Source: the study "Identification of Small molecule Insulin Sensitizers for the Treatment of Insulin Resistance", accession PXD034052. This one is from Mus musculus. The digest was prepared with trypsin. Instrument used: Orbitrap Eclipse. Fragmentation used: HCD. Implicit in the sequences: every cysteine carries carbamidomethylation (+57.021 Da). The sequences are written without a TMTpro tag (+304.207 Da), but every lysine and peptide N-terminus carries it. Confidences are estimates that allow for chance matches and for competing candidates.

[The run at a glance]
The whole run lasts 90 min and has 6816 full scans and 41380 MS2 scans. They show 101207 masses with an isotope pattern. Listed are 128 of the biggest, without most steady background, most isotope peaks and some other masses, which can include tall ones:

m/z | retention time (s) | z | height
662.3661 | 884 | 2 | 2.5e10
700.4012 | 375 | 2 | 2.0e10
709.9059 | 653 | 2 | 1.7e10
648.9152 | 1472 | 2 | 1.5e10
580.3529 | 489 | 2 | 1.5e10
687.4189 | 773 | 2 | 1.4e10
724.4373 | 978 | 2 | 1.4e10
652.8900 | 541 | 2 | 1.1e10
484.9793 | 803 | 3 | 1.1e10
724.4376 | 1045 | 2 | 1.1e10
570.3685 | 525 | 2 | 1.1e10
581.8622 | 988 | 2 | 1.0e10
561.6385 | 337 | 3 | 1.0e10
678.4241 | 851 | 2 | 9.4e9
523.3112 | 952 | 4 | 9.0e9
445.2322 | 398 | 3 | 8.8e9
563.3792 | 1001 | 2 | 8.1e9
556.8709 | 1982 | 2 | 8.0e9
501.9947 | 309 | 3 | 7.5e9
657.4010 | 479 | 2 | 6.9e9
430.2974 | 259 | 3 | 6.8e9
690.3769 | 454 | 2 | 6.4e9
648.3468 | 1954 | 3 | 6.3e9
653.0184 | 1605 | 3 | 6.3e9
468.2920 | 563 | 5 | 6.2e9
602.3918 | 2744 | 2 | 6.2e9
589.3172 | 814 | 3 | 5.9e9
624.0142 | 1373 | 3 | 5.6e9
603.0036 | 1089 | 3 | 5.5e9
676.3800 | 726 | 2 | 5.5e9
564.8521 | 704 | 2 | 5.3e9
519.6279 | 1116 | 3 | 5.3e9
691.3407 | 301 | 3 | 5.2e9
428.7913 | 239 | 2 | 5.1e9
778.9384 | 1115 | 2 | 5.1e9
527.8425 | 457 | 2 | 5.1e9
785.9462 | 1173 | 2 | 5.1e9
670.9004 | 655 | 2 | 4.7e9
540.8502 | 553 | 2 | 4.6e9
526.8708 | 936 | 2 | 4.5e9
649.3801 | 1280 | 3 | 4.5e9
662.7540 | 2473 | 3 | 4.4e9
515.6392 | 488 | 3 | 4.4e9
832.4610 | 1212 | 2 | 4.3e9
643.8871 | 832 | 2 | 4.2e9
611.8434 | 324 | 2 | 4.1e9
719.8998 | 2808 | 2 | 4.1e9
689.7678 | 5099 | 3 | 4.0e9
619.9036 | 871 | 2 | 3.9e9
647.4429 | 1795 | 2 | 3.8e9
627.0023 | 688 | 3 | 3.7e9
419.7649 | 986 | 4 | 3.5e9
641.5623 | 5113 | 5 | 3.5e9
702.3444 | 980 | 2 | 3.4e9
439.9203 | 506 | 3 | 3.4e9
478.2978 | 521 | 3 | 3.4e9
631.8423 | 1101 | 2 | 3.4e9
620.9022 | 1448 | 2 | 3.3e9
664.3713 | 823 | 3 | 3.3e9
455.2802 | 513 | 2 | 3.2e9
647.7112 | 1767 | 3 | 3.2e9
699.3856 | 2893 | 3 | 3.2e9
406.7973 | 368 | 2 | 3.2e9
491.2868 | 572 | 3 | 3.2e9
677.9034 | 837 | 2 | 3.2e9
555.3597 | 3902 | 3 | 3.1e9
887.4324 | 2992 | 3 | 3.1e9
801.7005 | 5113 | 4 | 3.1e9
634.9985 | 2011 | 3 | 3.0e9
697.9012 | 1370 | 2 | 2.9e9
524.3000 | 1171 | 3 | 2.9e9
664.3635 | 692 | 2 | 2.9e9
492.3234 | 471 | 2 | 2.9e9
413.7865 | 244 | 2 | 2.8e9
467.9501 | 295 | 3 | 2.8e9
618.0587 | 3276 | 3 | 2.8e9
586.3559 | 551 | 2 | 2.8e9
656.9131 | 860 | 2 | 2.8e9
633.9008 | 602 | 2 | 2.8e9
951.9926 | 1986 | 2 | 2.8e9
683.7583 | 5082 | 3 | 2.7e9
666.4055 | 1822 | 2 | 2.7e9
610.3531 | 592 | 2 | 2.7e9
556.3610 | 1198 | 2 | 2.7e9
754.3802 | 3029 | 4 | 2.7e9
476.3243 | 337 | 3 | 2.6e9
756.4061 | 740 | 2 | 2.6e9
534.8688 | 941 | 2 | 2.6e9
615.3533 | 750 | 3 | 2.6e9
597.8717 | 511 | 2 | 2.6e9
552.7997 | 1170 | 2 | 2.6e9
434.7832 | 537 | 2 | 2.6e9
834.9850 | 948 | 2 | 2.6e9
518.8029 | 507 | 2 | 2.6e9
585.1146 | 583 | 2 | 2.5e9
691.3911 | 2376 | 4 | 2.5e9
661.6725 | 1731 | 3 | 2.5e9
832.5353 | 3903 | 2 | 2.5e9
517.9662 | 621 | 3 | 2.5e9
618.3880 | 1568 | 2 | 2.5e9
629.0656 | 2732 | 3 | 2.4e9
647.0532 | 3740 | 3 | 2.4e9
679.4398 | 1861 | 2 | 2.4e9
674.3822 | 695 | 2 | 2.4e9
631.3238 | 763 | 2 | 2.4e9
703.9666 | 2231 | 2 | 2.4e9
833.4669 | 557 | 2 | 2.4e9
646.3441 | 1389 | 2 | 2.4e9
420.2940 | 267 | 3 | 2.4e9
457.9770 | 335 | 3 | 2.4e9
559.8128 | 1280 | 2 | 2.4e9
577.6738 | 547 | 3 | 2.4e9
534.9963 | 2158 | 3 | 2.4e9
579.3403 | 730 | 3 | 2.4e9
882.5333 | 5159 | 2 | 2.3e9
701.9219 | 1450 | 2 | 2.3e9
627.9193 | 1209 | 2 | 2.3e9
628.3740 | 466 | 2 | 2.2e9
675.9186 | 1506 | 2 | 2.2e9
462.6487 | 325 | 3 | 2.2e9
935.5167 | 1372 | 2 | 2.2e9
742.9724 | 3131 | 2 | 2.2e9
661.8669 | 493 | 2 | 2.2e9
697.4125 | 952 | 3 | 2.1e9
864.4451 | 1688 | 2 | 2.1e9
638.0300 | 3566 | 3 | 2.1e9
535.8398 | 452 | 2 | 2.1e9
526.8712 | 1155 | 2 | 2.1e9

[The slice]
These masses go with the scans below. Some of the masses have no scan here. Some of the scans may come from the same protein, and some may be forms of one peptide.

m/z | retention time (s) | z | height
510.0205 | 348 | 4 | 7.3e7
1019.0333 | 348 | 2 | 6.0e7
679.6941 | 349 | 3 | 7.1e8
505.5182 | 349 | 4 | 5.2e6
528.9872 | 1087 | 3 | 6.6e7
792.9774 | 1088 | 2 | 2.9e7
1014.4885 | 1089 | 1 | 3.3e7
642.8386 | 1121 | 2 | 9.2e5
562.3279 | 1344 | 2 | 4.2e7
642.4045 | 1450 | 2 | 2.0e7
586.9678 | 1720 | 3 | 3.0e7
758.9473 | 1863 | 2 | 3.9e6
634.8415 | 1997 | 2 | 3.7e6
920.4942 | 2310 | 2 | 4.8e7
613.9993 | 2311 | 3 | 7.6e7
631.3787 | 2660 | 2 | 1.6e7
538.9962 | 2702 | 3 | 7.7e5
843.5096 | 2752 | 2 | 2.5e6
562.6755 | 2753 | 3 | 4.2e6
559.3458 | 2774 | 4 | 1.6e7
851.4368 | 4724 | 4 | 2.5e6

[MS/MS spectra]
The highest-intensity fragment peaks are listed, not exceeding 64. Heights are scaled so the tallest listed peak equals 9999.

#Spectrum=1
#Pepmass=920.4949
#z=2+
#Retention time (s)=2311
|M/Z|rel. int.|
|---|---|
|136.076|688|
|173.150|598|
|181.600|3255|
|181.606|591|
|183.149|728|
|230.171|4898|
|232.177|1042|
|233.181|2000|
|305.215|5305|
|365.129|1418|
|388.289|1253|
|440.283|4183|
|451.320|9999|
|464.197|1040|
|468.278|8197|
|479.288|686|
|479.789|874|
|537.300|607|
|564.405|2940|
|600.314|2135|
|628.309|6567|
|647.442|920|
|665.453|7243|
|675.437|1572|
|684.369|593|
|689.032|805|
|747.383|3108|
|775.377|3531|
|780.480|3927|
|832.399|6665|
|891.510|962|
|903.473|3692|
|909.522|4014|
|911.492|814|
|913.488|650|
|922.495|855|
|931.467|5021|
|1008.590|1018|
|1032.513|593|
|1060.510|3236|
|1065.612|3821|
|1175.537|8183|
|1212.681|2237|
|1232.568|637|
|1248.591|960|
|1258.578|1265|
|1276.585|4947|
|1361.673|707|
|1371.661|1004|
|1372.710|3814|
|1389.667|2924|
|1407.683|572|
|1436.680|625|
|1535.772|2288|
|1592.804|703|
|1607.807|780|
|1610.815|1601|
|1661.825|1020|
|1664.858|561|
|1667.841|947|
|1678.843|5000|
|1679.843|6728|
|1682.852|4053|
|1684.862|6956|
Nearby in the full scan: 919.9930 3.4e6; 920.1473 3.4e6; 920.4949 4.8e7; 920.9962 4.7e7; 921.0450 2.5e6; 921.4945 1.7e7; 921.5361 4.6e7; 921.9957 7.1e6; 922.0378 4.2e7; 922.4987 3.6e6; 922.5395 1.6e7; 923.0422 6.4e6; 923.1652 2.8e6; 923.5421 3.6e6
Sequence: YCFGVEDTLK
Confidence in the match: secure, 99%
Protein: Eukaryotic peptide chain release factor subunit 1 (Etf1, Q8BWY3)
Peak assignments: Y immonium 136.076; tag ion 305.215; internal CFG 365.129; a_1 440.283; y_1 451.320; internal CFGV 464.197; b_1 468.278; y_2 564.405; a_2 600.314; b_2 628.309; y_3-H2O 647.442; y_3 665.453; a_3 747.383; b_3 775.377; y_4 780.480; b_4 832.399; y_5-H2O 891.510; a_5 903.473; y_5 909.522; prec-H2O²⁺ 911.492; b_5 931.467; y_6 1008.590; a_6 1032.513; b_6 1060.510; y_7 1065.612; b_7 1175.537; y_8 1212.681; a_8 1248.591; b_8-H2O 1258.578; b_8 1276.585; a_9 1361.673; b_9-H2O 1371.661; y_9 1372.710; b_9 1389.667

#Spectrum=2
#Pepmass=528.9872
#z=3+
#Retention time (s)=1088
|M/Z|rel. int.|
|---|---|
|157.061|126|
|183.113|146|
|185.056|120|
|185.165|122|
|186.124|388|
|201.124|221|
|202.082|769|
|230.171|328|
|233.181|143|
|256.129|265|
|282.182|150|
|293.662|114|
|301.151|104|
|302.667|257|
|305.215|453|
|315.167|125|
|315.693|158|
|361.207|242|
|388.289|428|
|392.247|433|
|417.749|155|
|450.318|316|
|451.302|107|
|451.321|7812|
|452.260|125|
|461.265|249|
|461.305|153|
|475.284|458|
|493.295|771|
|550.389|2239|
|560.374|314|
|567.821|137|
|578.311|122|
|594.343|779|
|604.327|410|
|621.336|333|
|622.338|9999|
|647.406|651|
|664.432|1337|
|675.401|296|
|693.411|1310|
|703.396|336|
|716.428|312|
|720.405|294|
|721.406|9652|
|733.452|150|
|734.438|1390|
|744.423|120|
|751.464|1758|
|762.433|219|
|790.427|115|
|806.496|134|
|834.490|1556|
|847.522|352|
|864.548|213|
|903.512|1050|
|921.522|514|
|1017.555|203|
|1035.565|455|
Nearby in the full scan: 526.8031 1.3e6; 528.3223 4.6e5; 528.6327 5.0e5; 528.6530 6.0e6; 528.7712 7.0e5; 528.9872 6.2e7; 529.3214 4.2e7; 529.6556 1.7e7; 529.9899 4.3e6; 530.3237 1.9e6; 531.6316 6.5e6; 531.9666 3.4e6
Sequence: STEVLSNVK
Confidence in the match: secure, 99%
Protein: Eukaryotic peptide chain release factor subunit 1 (Etf1, Q8BWY3)
Peak assignments: internal LS-H2O 183.113; internal LS 201.124; internal SN 202.082; internal SNV 301.151; tag ion 305.215; internal LSN 315.167; b_1 392.247; y_1 451.321; b_2-H2O 475.284; b_2 493.295; y_2 550.389; a_3 594.343; b_3-H2O 604.327; b_3 622.338; y_3-NH3 647.406; y_3 664.432; a_4 693.411; b_4-H2O 703.396; b_4 721.406; y_4-H2O 733.452; y_4-NH3 734.438; y_4 751.464; a_5 806.496; b_5 834.490; y_5-NH3 847.522; y_5 864.548; b_6-H2O 903.512; b_6 921.522; b_7-H2O 1017.555; b_7 1035.565

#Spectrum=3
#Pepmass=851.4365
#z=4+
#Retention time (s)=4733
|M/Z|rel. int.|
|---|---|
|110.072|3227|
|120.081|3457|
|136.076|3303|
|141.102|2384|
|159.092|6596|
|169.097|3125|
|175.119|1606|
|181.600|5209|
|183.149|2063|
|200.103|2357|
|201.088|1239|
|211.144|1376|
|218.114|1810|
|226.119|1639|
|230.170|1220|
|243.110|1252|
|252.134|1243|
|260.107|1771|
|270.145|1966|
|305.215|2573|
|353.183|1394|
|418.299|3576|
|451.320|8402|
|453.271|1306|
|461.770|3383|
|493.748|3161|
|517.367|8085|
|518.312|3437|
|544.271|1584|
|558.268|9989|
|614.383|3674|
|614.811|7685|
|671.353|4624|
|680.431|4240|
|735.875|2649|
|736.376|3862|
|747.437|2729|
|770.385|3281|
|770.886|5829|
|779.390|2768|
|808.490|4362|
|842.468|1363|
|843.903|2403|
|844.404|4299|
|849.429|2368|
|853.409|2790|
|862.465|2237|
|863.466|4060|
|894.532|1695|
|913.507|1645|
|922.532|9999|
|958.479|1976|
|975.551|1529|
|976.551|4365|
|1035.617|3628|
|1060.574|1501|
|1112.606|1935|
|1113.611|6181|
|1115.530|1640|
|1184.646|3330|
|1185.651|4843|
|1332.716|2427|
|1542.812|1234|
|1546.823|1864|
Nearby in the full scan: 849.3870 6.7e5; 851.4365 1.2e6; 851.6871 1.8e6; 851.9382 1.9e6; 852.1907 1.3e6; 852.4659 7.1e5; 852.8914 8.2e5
Sequence: ETGQEHELIESM[Oxidation]PLLEWFANNYK
Confidence in the match: secure, 98%
Protein: Eukaryotic peptide chain release factor subunit 1 (Etf1, Q8BWY3)
Peak assignments: H immonium 110.072; F immonium 120.081; Y immonium 136.076; W immonium 159.092; internal PL-CO 183.149; internal PL 211.144; tag ion 305.215; y_1 451.320; internal PLLE 453.271; b_6²⁺ 493.748; b_7²⁺ 558.268; y_2 614.383; b_8²⁺ 614.811; b_9²⁺ 671.353; b_10²⁺ 735.875; y_9-NH3²⁺ 736.376; b_11-H2O²⁺ 770.385; b_11-H2O²⁺+i 770.886; b_11²⁺ 779.390; y_4 842.468; b_12-H2O²⁺ 843.903; b_12-H2O²⁺+i 844.404; b_5 849.429; y_5 913.507; y_13-NH3²⁺ 958.479; y_6 1060.574; b_7 1115.530

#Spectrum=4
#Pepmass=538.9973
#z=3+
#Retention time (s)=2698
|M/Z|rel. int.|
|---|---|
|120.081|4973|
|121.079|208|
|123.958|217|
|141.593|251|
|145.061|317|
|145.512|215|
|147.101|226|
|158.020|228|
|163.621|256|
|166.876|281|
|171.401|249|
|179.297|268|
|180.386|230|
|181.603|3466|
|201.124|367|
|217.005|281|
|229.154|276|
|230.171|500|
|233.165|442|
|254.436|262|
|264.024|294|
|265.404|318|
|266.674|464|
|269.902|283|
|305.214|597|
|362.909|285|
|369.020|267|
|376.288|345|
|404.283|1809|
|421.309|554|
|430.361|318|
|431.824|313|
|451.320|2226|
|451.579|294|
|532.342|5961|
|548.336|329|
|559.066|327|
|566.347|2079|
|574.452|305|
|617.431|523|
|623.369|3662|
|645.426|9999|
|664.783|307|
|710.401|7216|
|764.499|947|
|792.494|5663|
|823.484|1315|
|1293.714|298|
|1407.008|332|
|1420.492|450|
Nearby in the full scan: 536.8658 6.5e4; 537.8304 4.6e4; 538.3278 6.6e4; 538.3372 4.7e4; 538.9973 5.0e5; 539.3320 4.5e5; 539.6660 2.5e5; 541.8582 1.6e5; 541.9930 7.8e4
Sequence: VQLFISGDK
Confidence in the match: secure, 99%
Protein: Eukaryotic peptide chain release factor subunit 1 (Etf1, Q8BWY3)
Peak assignments: F immonium 120.081; internal SG 145.061; internal IS 201.124; tag ion 305.214; a_1 376.288; b_1 404.283; y_1 451.320; b_2 532.342; y_2-H2O 548.336; y_2 566.347; a_3 617.431; y_3 623.369; b_3 645.426; y_4 710.401; a_4 764.499; b_4 792.494; y_5 823.484

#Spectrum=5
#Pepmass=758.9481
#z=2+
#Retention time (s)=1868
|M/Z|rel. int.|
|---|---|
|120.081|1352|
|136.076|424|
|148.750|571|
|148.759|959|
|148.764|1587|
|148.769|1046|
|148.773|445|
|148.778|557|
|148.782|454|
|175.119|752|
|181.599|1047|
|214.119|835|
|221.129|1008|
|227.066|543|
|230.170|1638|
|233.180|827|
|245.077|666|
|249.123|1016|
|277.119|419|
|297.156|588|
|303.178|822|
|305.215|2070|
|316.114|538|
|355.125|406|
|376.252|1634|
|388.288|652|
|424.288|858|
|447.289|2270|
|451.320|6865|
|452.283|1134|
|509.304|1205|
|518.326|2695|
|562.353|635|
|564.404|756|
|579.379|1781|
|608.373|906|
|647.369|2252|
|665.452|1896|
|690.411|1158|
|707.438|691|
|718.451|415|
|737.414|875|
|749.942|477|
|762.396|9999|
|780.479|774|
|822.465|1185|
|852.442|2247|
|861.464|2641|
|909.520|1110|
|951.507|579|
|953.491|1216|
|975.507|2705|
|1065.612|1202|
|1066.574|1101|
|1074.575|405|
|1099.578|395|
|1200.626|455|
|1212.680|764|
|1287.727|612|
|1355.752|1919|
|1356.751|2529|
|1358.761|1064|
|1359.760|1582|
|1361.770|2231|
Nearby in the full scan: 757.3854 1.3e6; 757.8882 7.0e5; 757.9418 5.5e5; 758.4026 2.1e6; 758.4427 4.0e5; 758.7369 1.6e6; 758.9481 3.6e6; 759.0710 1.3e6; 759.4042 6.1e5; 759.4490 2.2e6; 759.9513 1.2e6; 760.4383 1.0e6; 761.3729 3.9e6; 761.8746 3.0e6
Against scan 1, this peptide measures about 323.09 Da lighter. Shared peaks include that scan's y_1, y_2, y_3, y_4, y_5 and y_7. Moved by the same mass: scan 1's b_3 to 452.283 (b_1 here), b_4 to 509.304 (b_2 here), b_5 to 608.373 (b_3 here), b_6 to 737.414 (b_4 here), b_7 to 852.442 (b_5 here).
Sequence: FGVEDTLK
Confidence in the match: secure, 99%
Protein: Eukaryotic peptide chain release factor subunit 1 (Etf1, Q8BWY3)
Peak assignments: F immonium 120.081; tag ion 305.215; a_1 424.288; y_1 451.320; b_1 452.283; b_2 509.304; y_2 564.404; b_3 608.373; y_3 665.452; b_4 737.414; prec-H2O²⁺ 749.942; y_4 780.479; b_5 852.442; y_5 909.520; b_6 953.491; y_7 1065.612; b_7 1066.574

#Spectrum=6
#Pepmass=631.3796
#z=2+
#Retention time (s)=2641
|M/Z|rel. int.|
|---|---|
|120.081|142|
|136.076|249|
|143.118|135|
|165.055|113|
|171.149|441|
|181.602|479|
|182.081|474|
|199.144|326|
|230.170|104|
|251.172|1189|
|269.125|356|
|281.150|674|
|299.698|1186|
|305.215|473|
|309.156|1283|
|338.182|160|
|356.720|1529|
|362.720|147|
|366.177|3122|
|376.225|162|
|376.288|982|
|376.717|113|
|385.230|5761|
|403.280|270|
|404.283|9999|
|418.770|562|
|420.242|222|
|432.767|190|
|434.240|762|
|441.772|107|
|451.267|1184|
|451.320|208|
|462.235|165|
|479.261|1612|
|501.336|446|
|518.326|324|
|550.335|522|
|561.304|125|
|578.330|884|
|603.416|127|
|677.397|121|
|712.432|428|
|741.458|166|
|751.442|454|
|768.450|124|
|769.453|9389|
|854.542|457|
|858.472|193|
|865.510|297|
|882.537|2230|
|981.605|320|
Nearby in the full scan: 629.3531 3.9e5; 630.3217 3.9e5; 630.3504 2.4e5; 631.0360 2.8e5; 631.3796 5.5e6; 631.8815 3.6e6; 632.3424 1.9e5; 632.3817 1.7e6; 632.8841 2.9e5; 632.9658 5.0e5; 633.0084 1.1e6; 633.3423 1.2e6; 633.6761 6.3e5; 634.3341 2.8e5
Sequence: VPPNGLVVY
Confidence in the match: secure, 99%
Protein: Eukaryotic peptide chain release factor subunit 1 (Etf1, Q8BWY3)
Peak assignments: Y immonium 136.076; internal VV-CO 171.149; y_1 182.081; internal VV 199.144; internal PNG 269.125; y_2 281.150; tag ion 305.215; internal PPN 309.156; internal PPNG 366.177; a_1 376.288; b_1 404.283; internal PPNGL 479.261; b_2 501.336; internal PPNGLV 578.330; b_4 712.432; a_5 741.458; b_5-H2O 751.442; b_5 769.453; a_6 854.542; y_8 858.472; b_6-NH3 865.510; b_6 882.537; b_7 981.605

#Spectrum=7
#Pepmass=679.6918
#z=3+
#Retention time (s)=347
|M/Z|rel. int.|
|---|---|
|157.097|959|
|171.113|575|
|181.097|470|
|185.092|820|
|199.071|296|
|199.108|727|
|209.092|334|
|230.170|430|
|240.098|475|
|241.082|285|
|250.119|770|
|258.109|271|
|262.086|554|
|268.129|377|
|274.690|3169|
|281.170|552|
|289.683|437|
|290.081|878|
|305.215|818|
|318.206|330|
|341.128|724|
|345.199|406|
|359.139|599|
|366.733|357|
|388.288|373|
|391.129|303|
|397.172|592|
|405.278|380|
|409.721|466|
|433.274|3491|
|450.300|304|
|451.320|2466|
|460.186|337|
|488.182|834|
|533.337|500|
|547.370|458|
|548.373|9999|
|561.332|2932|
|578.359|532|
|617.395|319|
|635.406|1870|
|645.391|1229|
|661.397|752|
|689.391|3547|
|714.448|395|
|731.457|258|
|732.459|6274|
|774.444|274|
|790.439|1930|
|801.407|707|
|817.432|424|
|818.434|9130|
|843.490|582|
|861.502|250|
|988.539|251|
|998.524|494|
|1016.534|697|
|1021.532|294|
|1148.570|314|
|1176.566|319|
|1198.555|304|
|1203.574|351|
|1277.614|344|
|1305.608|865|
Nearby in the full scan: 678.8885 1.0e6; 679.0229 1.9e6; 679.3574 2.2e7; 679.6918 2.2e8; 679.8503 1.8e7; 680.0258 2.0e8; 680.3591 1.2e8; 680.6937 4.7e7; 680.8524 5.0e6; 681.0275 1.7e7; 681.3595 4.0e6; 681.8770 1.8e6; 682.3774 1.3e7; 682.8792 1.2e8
Sequence: QQQEPTCEPSPK
Confidence in the match: secure, 99%
Protein: High mobility group protein HMGI-C (Hmga2, P52927)
Peak assignments: internal PS-CO 157.097; internal PT-CO 171.113; internal PT-H2O 181.097; internal PS 185.092; internal PT 199.108; internal QE-H2O 240.098; internal QE 258.109; internal TC 262.086; y_2²⁺ 274.690; internal CE 290.081; tag ion 305.215; y_3²⁺ 318.206; internal PTC-H2O 341.128; internal PTC 359.139; y_4²⁺ 366.733; internal TCE 391.129; a_1 405.278; b_1 433.274; y_1 451.320; internal EPTC 488.182; a_2 533.337; y_2 548.373; b_2 561.332; y_3-H2O 617.395; y_3 635.406; a_3 661.397; b_3 689.391; y_4-H2O 714.448; y_4 732.459; a_4 790.439; b_4-NH3 801.407; b_4 818.434; y_5-H2O 843.490; y_5 861.502; a_6 988.539; b_6-H2O 998.524; b_6 1016.534; y_6 1021.532; a_7 1148.570; b_7 1176.566; a_8 1277.614; b_8 1305.608

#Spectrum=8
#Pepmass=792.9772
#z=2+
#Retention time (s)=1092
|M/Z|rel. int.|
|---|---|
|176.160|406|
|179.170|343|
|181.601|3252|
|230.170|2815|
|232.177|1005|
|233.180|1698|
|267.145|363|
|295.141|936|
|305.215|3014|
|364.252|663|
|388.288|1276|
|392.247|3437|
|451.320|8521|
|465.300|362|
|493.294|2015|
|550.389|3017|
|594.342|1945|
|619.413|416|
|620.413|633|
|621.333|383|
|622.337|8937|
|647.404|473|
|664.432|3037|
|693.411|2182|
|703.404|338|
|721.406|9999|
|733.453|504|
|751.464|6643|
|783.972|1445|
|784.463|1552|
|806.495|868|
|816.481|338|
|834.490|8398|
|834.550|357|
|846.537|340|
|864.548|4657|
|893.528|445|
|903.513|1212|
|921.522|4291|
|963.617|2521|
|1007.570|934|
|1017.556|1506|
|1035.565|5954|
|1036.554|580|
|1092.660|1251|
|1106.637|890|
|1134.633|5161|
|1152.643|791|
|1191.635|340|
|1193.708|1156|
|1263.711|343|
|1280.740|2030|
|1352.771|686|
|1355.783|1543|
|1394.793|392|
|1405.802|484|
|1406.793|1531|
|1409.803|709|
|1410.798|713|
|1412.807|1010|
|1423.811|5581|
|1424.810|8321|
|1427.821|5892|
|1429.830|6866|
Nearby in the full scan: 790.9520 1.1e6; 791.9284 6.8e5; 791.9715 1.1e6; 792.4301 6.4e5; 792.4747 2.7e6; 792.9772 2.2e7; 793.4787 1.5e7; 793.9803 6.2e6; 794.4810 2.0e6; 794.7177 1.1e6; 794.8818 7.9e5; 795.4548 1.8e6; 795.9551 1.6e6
The same neutral mass as scan 2, at another charge and at about the same time. Shared peaks include that scan's b_5, b_6, b_7, y_1, y_2, y_3, y_4 and y_5.
Sequence: STEVLSNVK
Confidence in the match: secure, 99%
Protein: Eukaryotic peptide chain release factor subunit 1 (Etf1, Q8BWY3)
Peak assignments: tag ion 305.215; a_1 364.252; b_1 392.247; y_1 451.320; a_2 465.300; b_2 493.294; y_2 550.389; a_3 594.342; b_3 622.337; y_3-NH3 647.404; y_3 664.432; a_4 693.411; b_4 721.406; y_4-H2O 733.453; y_4 751.464; prec-H2O²⁺ 783.972; prec-NH3²⁺ 784.463; a_5 806.495; b_5-H2O 816.481; b_5 834.490; y_5-H2O 846.537; y_5 864.548; a_6 893.528; b_6-H2O 903.513; b_6 921.522; y_6 963.617; a_7 1007.570; b_7-H2O 1017.556; b_7 1035.565; y_7 1092.660; a_8 1106.637; b_8 1134.633; y_8 1193.708

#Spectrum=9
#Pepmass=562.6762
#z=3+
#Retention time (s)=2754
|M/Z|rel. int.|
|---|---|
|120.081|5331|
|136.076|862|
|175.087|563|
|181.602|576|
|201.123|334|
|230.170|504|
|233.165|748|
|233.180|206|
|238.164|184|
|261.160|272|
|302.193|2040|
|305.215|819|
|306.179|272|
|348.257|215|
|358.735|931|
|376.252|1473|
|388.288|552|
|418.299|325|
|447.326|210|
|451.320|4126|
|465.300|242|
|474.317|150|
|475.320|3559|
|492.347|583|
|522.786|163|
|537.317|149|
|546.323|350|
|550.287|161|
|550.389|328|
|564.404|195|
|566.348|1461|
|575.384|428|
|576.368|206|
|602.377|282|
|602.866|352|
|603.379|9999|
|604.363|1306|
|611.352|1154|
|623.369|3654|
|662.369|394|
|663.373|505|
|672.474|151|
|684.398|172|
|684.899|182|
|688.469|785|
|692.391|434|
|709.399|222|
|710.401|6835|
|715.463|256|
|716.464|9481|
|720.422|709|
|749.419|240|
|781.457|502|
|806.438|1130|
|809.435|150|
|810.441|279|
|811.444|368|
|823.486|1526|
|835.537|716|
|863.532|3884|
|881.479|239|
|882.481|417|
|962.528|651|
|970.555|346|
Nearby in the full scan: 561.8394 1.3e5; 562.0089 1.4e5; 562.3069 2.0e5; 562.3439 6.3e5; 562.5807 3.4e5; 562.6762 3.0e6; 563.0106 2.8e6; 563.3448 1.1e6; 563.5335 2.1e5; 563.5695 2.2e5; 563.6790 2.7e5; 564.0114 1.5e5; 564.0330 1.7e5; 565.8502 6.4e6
Relative to scan 4, this peptide measures about 71.04 Da heavier. Recurring here: scan 4's y_1, y_2, y_3, y_4 and y_5. Moved by the same mass: scan 4's b_1 to 475.320 (b_2 here), b_2 to 603.379 (b_3 here), b_3 to 716.464 (b_4 here), b_4 to 863.532 (b_5 here).
Sequence: AVQLFISGDK
Confidence in the match: secure, 99%
Protein: Eukaryotic peptide chain release factor subunit 1 (Etf1, Q8BWY3)
Peak assignments: F immonium 120.081; internal IS 201.123; internal LF-CO 233.165; internal LF 261.160; tag ion 305.215; a_1 348.257; b_1 376.252; a_2 447.326; y_1 451.320; b_2 475.320; y_2 566.348; a_3 575.384; b_3 603.379; y_3 623.369; a_4 688.469; y_4-H2O 692.391; y_4 710.401; b_4 716.464; y_5 823.486; a_5 835.537; b_5 863.532; y_6 970.555

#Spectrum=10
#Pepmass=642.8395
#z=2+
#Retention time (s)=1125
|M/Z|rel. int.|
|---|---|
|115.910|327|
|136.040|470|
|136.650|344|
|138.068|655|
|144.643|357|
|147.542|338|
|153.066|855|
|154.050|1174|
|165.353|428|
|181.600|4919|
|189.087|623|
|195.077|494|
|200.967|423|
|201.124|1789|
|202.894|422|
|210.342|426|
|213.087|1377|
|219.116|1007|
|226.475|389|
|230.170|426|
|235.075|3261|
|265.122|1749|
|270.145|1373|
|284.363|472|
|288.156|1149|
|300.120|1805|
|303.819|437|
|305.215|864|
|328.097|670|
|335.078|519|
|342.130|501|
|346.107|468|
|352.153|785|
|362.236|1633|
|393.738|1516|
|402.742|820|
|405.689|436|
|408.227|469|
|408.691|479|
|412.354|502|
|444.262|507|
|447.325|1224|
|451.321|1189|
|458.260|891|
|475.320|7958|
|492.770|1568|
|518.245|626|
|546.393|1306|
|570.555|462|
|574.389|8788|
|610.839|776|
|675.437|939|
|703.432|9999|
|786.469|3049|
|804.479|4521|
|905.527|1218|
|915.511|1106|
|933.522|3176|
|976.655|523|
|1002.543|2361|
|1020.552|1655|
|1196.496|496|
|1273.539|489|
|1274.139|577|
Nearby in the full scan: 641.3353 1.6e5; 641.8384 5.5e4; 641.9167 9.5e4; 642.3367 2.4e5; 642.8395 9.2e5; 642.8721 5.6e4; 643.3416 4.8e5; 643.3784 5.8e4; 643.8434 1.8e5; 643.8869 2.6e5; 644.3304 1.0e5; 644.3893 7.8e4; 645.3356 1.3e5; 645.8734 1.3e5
Sequence: GLVETESM[Oxidation]V
Confidence in the match: secure, 99%
Protein: Solute carrier family 45 member 4 (Slc45a4, Q0P5V9)
Peak assignments: y_2-CH4SO 201.124; internal SM[Oxidation] 235.075; y_2 265.122; y_3-CH4SO 288.156; tag ion 305.215; y_3 352.153; b_1 362.236; a_2 447.325; b_2 475.320; y_5-CH4SO 518.245; a_3 546.393; b_3 574.389; prec-CH4SO²⁺ 610.839; a_4 675.437; b_4 703.432; b_5-H2O 786.469; b_5 804.479; a_6 905.527; b_6-H2O 915.511; b_6 933.522; b_7-H2O 1002.543; b_7 1020.552

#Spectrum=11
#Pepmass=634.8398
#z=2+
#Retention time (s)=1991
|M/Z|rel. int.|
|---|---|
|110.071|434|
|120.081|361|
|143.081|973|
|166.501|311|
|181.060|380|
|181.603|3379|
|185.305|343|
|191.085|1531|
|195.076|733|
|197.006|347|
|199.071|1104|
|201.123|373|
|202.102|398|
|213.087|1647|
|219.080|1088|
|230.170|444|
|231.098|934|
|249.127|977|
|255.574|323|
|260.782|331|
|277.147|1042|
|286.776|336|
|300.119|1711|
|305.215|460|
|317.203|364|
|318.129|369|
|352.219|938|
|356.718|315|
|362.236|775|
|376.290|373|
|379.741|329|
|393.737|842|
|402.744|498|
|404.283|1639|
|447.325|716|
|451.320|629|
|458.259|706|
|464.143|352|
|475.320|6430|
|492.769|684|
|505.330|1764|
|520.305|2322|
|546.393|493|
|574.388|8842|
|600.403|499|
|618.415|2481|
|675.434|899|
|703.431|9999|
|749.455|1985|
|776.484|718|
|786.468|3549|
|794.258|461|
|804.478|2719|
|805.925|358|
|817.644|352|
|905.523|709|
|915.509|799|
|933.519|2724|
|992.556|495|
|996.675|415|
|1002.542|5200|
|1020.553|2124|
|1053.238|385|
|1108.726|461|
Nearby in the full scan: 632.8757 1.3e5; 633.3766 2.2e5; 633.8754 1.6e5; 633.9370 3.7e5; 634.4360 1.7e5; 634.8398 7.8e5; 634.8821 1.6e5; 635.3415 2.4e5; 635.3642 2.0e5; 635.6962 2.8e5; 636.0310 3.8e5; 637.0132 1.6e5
Relative to scan 10, the neutral mass is about 16.00 Da lighter. Shared peaks include that scan's b_1, b_2, b_3, b_4, b_5, b_6 and b_7. Moved by the same mass: scan 10's y_2 to 249.127.
Sequence: GLVETESMV
Confidence in the match: secure, 99%
Protein: Solute carrier family 45 member 4 (Slc45a4, Q0P5V9)
Peak assignments: internal SM-CO 191.085; internal ET-H2O 213.087; internal SM 219.080; internal ET 231.098; y_2 249.127; internal TES-H2O 300.119; tag ion 305.215; internal TES 318.129; b_1 362.236; a_2 447.325; b_2 475.320; a_3 546.393; b_3 574.388; a_4 675.434; b_4 703.431; a_5 776.484; b_5-H2O 786.468; b_5 804.478; a_6 905.523; b_6-H2O 915.509; b_6 933.519; a_7 992.556; b_7-H2O 1002.542; b_7 1020.553

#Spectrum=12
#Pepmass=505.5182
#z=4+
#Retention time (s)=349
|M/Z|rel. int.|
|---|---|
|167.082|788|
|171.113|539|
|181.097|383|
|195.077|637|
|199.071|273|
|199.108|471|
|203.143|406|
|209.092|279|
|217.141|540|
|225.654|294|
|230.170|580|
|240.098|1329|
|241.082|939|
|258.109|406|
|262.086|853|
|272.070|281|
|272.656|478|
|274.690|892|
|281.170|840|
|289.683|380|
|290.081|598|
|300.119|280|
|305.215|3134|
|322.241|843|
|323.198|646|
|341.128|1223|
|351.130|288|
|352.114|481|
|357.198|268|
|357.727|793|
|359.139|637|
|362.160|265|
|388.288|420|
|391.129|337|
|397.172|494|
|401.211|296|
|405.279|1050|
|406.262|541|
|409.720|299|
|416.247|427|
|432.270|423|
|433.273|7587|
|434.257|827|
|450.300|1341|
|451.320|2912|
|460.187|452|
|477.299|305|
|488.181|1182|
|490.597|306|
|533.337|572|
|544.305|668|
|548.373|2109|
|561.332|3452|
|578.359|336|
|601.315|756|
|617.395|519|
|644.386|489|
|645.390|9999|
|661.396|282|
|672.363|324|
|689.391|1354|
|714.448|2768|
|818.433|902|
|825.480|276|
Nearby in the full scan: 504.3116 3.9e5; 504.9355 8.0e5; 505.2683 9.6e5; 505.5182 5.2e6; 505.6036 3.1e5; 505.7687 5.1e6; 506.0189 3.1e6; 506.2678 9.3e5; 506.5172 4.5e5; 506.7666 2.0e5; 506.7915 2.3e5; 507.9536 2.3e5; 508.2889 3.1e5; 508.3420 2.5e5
Against scan 7, the neutral mass is about 18.01 Da lighter. Recurring here: scan 7's b_1, b_2, b_3, b_4, y_1, y_2 and y_2²⁺. Moved by the same mass, divided by the ion's charge: that scan's y_3 to 617.395, y_4 to 714.448, y_4²⁺ to 357.727.
Sequence: QQQEPTCEPS[Dehydrated]PK
Confidence in the match: probable, 90%
Protein: High mobility group protein HMGI-C (Hmga2, P52927)
Peak assignments: internal PS[Dehydrated] 167.082; internal PT-CO 171.113; internal PT-H2O 181.097; internal PT 199.108; internal QE-H2O 240.098; internal QE 258.109; internal TC 262.086; internal CE-H2O 272.070; y_2²⁺ 274.690; internal CE 290.081; tag ion 305.215; internal PTC-H2O 341.128; y_4²⁺ 357.727; internal PTC 359.139; internal TCE 391.129; a_1 405.279; b_1 433.273; y_1 451.320; internal EPTC 488.181; a_2 533.337; b_2-NH3 544.305; y_2 548.373; b_2 561.332; y_8²⁺ 601.315; y_3 617.395; a_3 661.396; b_3-NH3 672.363; b_3 689.391; y_4 714.448; b_4 818.433; y_5-H2O 825.480

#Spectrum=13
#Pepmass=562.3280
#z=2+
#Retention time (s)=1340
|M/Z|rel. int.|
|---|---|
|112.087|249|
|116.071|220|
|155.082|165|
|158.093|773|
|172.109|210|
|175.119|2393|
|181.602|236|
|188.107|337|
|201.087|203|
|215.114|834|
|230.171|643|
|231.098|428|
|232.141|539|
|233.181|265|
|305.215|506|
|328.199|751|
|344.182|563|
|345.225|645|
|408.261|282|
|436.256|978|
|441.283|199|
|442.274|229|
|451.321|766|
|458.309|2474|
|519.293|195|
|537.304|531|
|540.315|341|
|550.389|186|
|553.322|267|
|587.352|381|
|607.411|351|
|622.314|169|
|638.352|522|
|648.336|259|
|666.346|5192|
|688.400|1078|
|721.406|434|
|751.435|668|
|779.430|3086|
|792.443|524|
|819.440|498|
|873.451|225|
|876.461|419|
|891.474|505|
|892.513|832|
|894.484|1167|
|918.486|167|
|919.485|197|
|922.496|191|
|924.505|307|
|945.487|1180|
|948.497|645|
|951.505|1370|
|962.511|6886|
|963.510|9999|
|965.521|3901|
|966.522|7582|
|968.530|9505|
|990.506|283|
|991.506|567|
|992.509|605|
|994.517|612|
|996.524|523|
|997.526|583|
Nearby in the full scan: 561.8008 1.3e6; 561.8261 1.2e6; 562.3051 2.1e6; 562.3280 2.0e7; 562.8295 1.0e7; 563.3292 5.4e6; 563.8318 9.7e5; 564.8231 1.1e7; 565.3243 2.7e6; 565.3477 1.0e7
Sequence: MTEILGR
Confidence in the match: secure, 99%
Protein: Cleavage and polyadenylation specificity factor subunit 5 (Nudt21, Q9CQF3)
Peak assignments: R-NH3 immonium 112.087; y_1-NH3 158.093; y_1 175.119; y_2-NH3 215.114; y_2 232.141; tag ion 305.215; y_3-NH3 328.199; internal TEI 344.182; y_3 345.225; a_1 408.261; b_1 436.256; y_4-NH3 441.283; y_4 458.309; b_2-H2O 519.293; b_2 537.304; prec-H2O²⁺ 553.322; y_5 587.352; a_3 638.352; b_3-H2O 648.336; b_3 666.346; y_6 688.400; a_4 751.435; b_4 779.430; b_5 892.513

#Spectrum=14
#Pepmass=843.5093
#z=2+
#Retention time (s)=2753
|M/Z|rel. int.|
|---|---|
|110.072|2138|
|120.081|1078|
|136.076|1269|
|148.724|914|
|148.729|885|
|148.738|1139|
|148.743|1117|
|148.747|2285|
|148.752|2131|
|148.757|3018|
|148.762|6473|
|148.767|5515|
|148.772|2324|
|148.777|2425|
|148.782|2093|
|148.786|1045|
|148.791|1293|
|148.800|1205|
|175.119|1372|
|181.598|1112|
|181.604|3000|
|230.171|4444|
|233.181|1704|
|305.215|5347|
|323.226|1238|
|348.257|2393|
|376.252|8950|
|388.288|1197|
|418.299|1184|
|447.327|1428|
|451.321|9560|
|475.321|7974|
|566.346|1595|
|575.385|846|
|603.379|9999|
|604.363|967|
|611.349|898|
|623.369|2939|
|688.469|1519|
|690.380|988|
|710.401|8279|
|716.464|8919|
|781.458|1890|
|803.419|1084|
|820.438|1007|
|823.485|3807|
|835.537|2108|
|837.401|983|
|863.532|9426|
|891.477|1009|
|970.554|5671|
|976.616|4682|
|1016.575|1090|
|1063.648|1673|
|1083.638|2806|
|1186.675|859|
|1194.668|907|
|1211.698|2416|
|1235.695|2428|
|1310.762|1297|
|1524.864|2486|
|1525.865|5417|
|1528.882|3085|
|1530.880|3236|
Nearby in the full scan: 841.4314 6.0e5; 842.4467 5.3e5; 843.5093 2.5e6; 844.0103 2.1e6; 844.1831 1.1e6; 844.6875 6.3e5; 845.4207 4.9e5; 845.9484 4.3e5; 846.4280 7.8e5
Same neutral mass as scan 9, in a different charge state and at about the same time. The peaks in common include scan 9's b_4, b_5, y_1, y_2, y_3, y_4, y_5 and y_6.
Sequence: AVQLFISGDK
Confidence in the match: secure, 99%
Protein: Eukaryotic peptide chain release factor subunit 1 (Etf1, Q8BWY3)
Peak assignments: F immonium 120.081; tag ion 305.215; a_1 348.257; b_1 376.252; a_2 447.327; y_1 451.321; b_2 475.321; y_2 566.346; a_3 575.385; b_3 603.379; y_3 623.369; a_4 688.469; y_4 710.401; b_4 716.464; y_5 823.485; a_5 835.537; b_5 863.532; y_6 970.554; b_6 976.616; b_7 1063.648; y_7 1083.638; y_8-NH3 1194.668; y_8 1211.698; b_9 1235.695; y_9 1310.762

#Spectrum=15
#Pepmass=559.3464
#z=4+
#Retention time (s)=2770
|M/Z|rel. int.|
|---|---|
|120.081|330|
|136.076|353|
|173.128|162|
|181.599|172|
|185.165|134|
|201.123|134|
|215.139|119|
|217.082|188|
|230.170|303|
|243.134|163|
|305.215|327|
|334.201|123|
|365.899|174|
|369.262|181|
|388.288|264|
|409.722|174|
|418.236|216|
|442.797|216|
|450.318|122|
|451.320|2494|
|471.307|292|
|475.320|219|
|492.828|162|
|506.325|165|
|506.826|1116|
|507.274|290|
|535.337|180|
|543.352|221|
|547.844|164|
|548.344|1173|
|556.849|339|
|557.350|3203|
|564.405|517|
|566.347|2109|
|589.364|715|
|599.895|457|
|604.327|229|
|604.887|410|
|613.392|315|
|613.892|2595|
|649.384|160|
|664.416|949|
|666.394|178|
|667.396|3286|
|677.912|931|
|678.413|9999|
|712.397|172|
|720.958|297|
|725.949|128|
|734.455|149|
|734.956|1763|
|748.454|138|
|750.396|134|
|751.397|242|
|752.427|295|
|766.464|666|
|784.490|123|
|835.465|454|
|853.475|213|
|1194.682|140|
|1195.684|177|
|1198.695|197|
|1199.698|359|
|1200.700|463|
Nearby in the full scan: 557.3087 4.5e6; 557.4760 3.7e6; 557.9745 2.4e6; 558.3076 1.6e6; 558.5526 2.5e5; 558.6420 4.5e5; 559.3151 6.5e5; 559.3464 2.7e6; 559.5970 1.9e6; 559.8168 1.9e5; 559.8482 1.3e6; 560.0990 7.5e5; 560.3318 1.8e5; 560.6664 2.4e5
Sequence: KFGATLEIVTDK
Confidence in the match: secure, 99%
Protein: Eukaryotic peptide chain release factor subunit 1 (Etf1, Q8BWY3)
Peak assignments: F immonium 120.081; internal VT-CO 173.128; internal VT 201.123; internal TL 215.139; internal TD 217.082; internal LE 243.134; tag ion 305.215; y_3²⁺ 334.201; b_1²⁺ 369.262; b_2²⁺ 442.797; y_1 451.320; b_3²⁺ 471.307; b_4²⁺ 506.826; b_5²⁺ 557.350; y_2 566.347; b_6-H2O²⁺ 604.887; b_6²⁺ 613.892; y_3-H2O 649.384; y_3 667.396; b_7²⁺ 678.413; b_8-H2O²⁺ 725.949; b_8²⁺ 734.956; y_4-H2O 748.454; y_4 766.464; b_9²⁺ 784.490

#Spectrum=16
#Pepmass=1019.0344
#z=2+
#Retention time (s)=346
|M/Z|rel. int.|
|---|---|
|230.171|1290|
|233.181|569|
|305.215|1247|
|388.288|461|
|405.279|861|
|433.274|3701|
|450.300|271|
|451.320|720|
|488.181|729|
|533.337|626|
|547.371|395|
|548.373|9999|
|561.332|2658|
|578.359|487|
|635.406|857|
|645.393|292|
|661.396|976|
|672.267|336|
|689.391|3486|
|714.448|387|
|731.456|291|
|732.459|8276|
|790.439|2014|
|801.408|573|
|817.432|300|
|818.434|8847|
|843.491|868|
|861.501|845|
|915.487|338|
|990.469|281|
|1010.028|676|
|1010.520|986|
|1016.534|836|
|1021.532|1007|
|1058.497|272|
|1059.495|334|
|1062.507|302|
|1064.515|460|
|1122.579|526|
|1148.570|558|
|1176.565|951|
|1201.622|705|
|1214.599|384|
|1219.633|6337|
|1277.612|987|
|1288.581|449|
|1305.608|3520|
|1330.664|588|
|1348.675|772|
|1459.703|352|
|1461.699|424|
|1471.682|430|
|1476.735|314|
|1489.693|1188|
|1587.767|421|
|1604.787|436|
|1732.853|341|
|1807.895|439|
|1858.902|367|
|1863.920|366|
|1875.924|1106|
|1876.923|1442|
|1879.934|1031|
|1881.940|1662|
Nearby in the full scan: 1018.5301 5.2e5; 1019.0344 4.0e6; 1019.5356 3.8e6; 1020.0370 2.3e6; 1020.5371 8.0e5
The same neutral mass as scan 7, in a different charge state and at about the same time. The peaks in common include that scan's b_7, b_8, y_1, y_2, y_3, y_4, y_5 and y_6.
Sequence: QQQEPTCEPSPK
Confidence in the match: secure, 99%
Protein: High mobility group protein HMGI-C (Hmga2, P52927)
Peak assignments: tag ion 305.215; a_1 405.279; b_1 433.274; y_1 451.320; internal EPTC 488.181; a_2 533.337; y_2 548.373; b_2 561.332; y_3 635.406; a_3 661.396; internal PTCEPS 672.267; b_3 689.391; y_4-H2O 714.448; y_4 732.459; a_4 790.439; b_4-NH3 801.408; b_4 818.434; y_5-H2O 843.491; y_5 861.501; b_5 915.487; prec-H2O²⁺ 1010.028; prec-NH3²⁺ 1010.520; b_6 1016.534; y_6 1021.532; y_7 1122.579; a_7 1148.570; b_7 1176.565; y_8-H2O 1201.622; y_8 1219.633; a_8 1277.612; b_8-NH3 1288.581; b_8 1305.608; y_9-H2O 1330.664; y_9 1348.675; y_10-NH3 1459.703; a_10 1461.699; b_10-H2O 1471.682; y_10 1476.735; b_10 1489.693; y_11-NH3 1587.767; y_11 1604.787

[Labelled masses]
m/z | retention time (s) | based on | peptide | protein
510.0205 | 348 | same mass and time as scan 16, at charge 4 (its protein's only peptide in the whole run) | QQQEPTCEPSPK | Hmga2 (rests on one peptide)
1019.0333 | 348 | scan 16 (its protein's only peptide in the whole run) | QQQEPTCEPSPK | Hmga2 (rests on one peptide)
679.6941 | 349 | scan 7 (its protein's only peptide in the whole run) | QQQEPTCEPSPK | Hmga2 (rests on one peptide)
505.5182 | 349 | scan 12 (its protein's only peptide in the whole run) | QQQEPTCEPS[Dehydrated]PK | Hmga2 (rests on one peptide)
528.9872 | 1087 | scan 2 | STEVLSNVK | Etf1
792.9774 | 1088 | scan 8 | STEVLSNVK | Etf1
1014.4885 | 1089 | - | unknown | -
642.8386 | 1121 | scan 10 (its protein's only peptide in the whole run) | GLVETESM[Oxidation]V | Slc45a4 (rests on one peptide)
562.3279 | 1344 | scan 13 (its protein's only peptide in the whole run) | MTEILGR | Nudt21 (rests on one peptide)
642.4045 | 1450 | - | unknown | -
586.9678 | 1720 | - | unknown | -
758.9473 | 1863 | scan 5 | FGVEDTLK | Etf1
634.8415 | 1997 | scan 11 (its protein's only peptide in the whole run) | GLVETESMV | Slc45a4 (rests on one peptide)
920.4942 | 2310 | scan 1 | YCFGVEDTLK | Etf1
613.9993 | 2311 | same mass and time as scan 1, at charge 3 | YCFGVEDTLK | Etf1
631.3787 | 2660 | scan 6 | VPPNGLVVY | Etf1
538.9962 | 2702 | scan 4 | VQLFISGDK | Etf1
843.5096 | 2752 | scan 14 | AVQLFISGDK | Etf1
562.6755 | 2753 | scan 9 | AVQLFISGDK | Etf1
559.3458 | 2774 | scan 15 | KFGATLEIVTDK | Etf1
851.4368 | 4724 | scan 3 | ETGQEHELIESM[Oxidation]PLLEWFANNYK | Etf1

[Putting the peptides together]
- Scans 1, 2, 3, 4, 5, 6, 8, 9, 14 and 15: 8 peptides of Eukaryotic peptide chain release factor subunit 1 (Etf1, Q8BWY3). These scans cover residues 88-96, 209-218, 271-279, 301-310 and 361-395 of its 437 residues.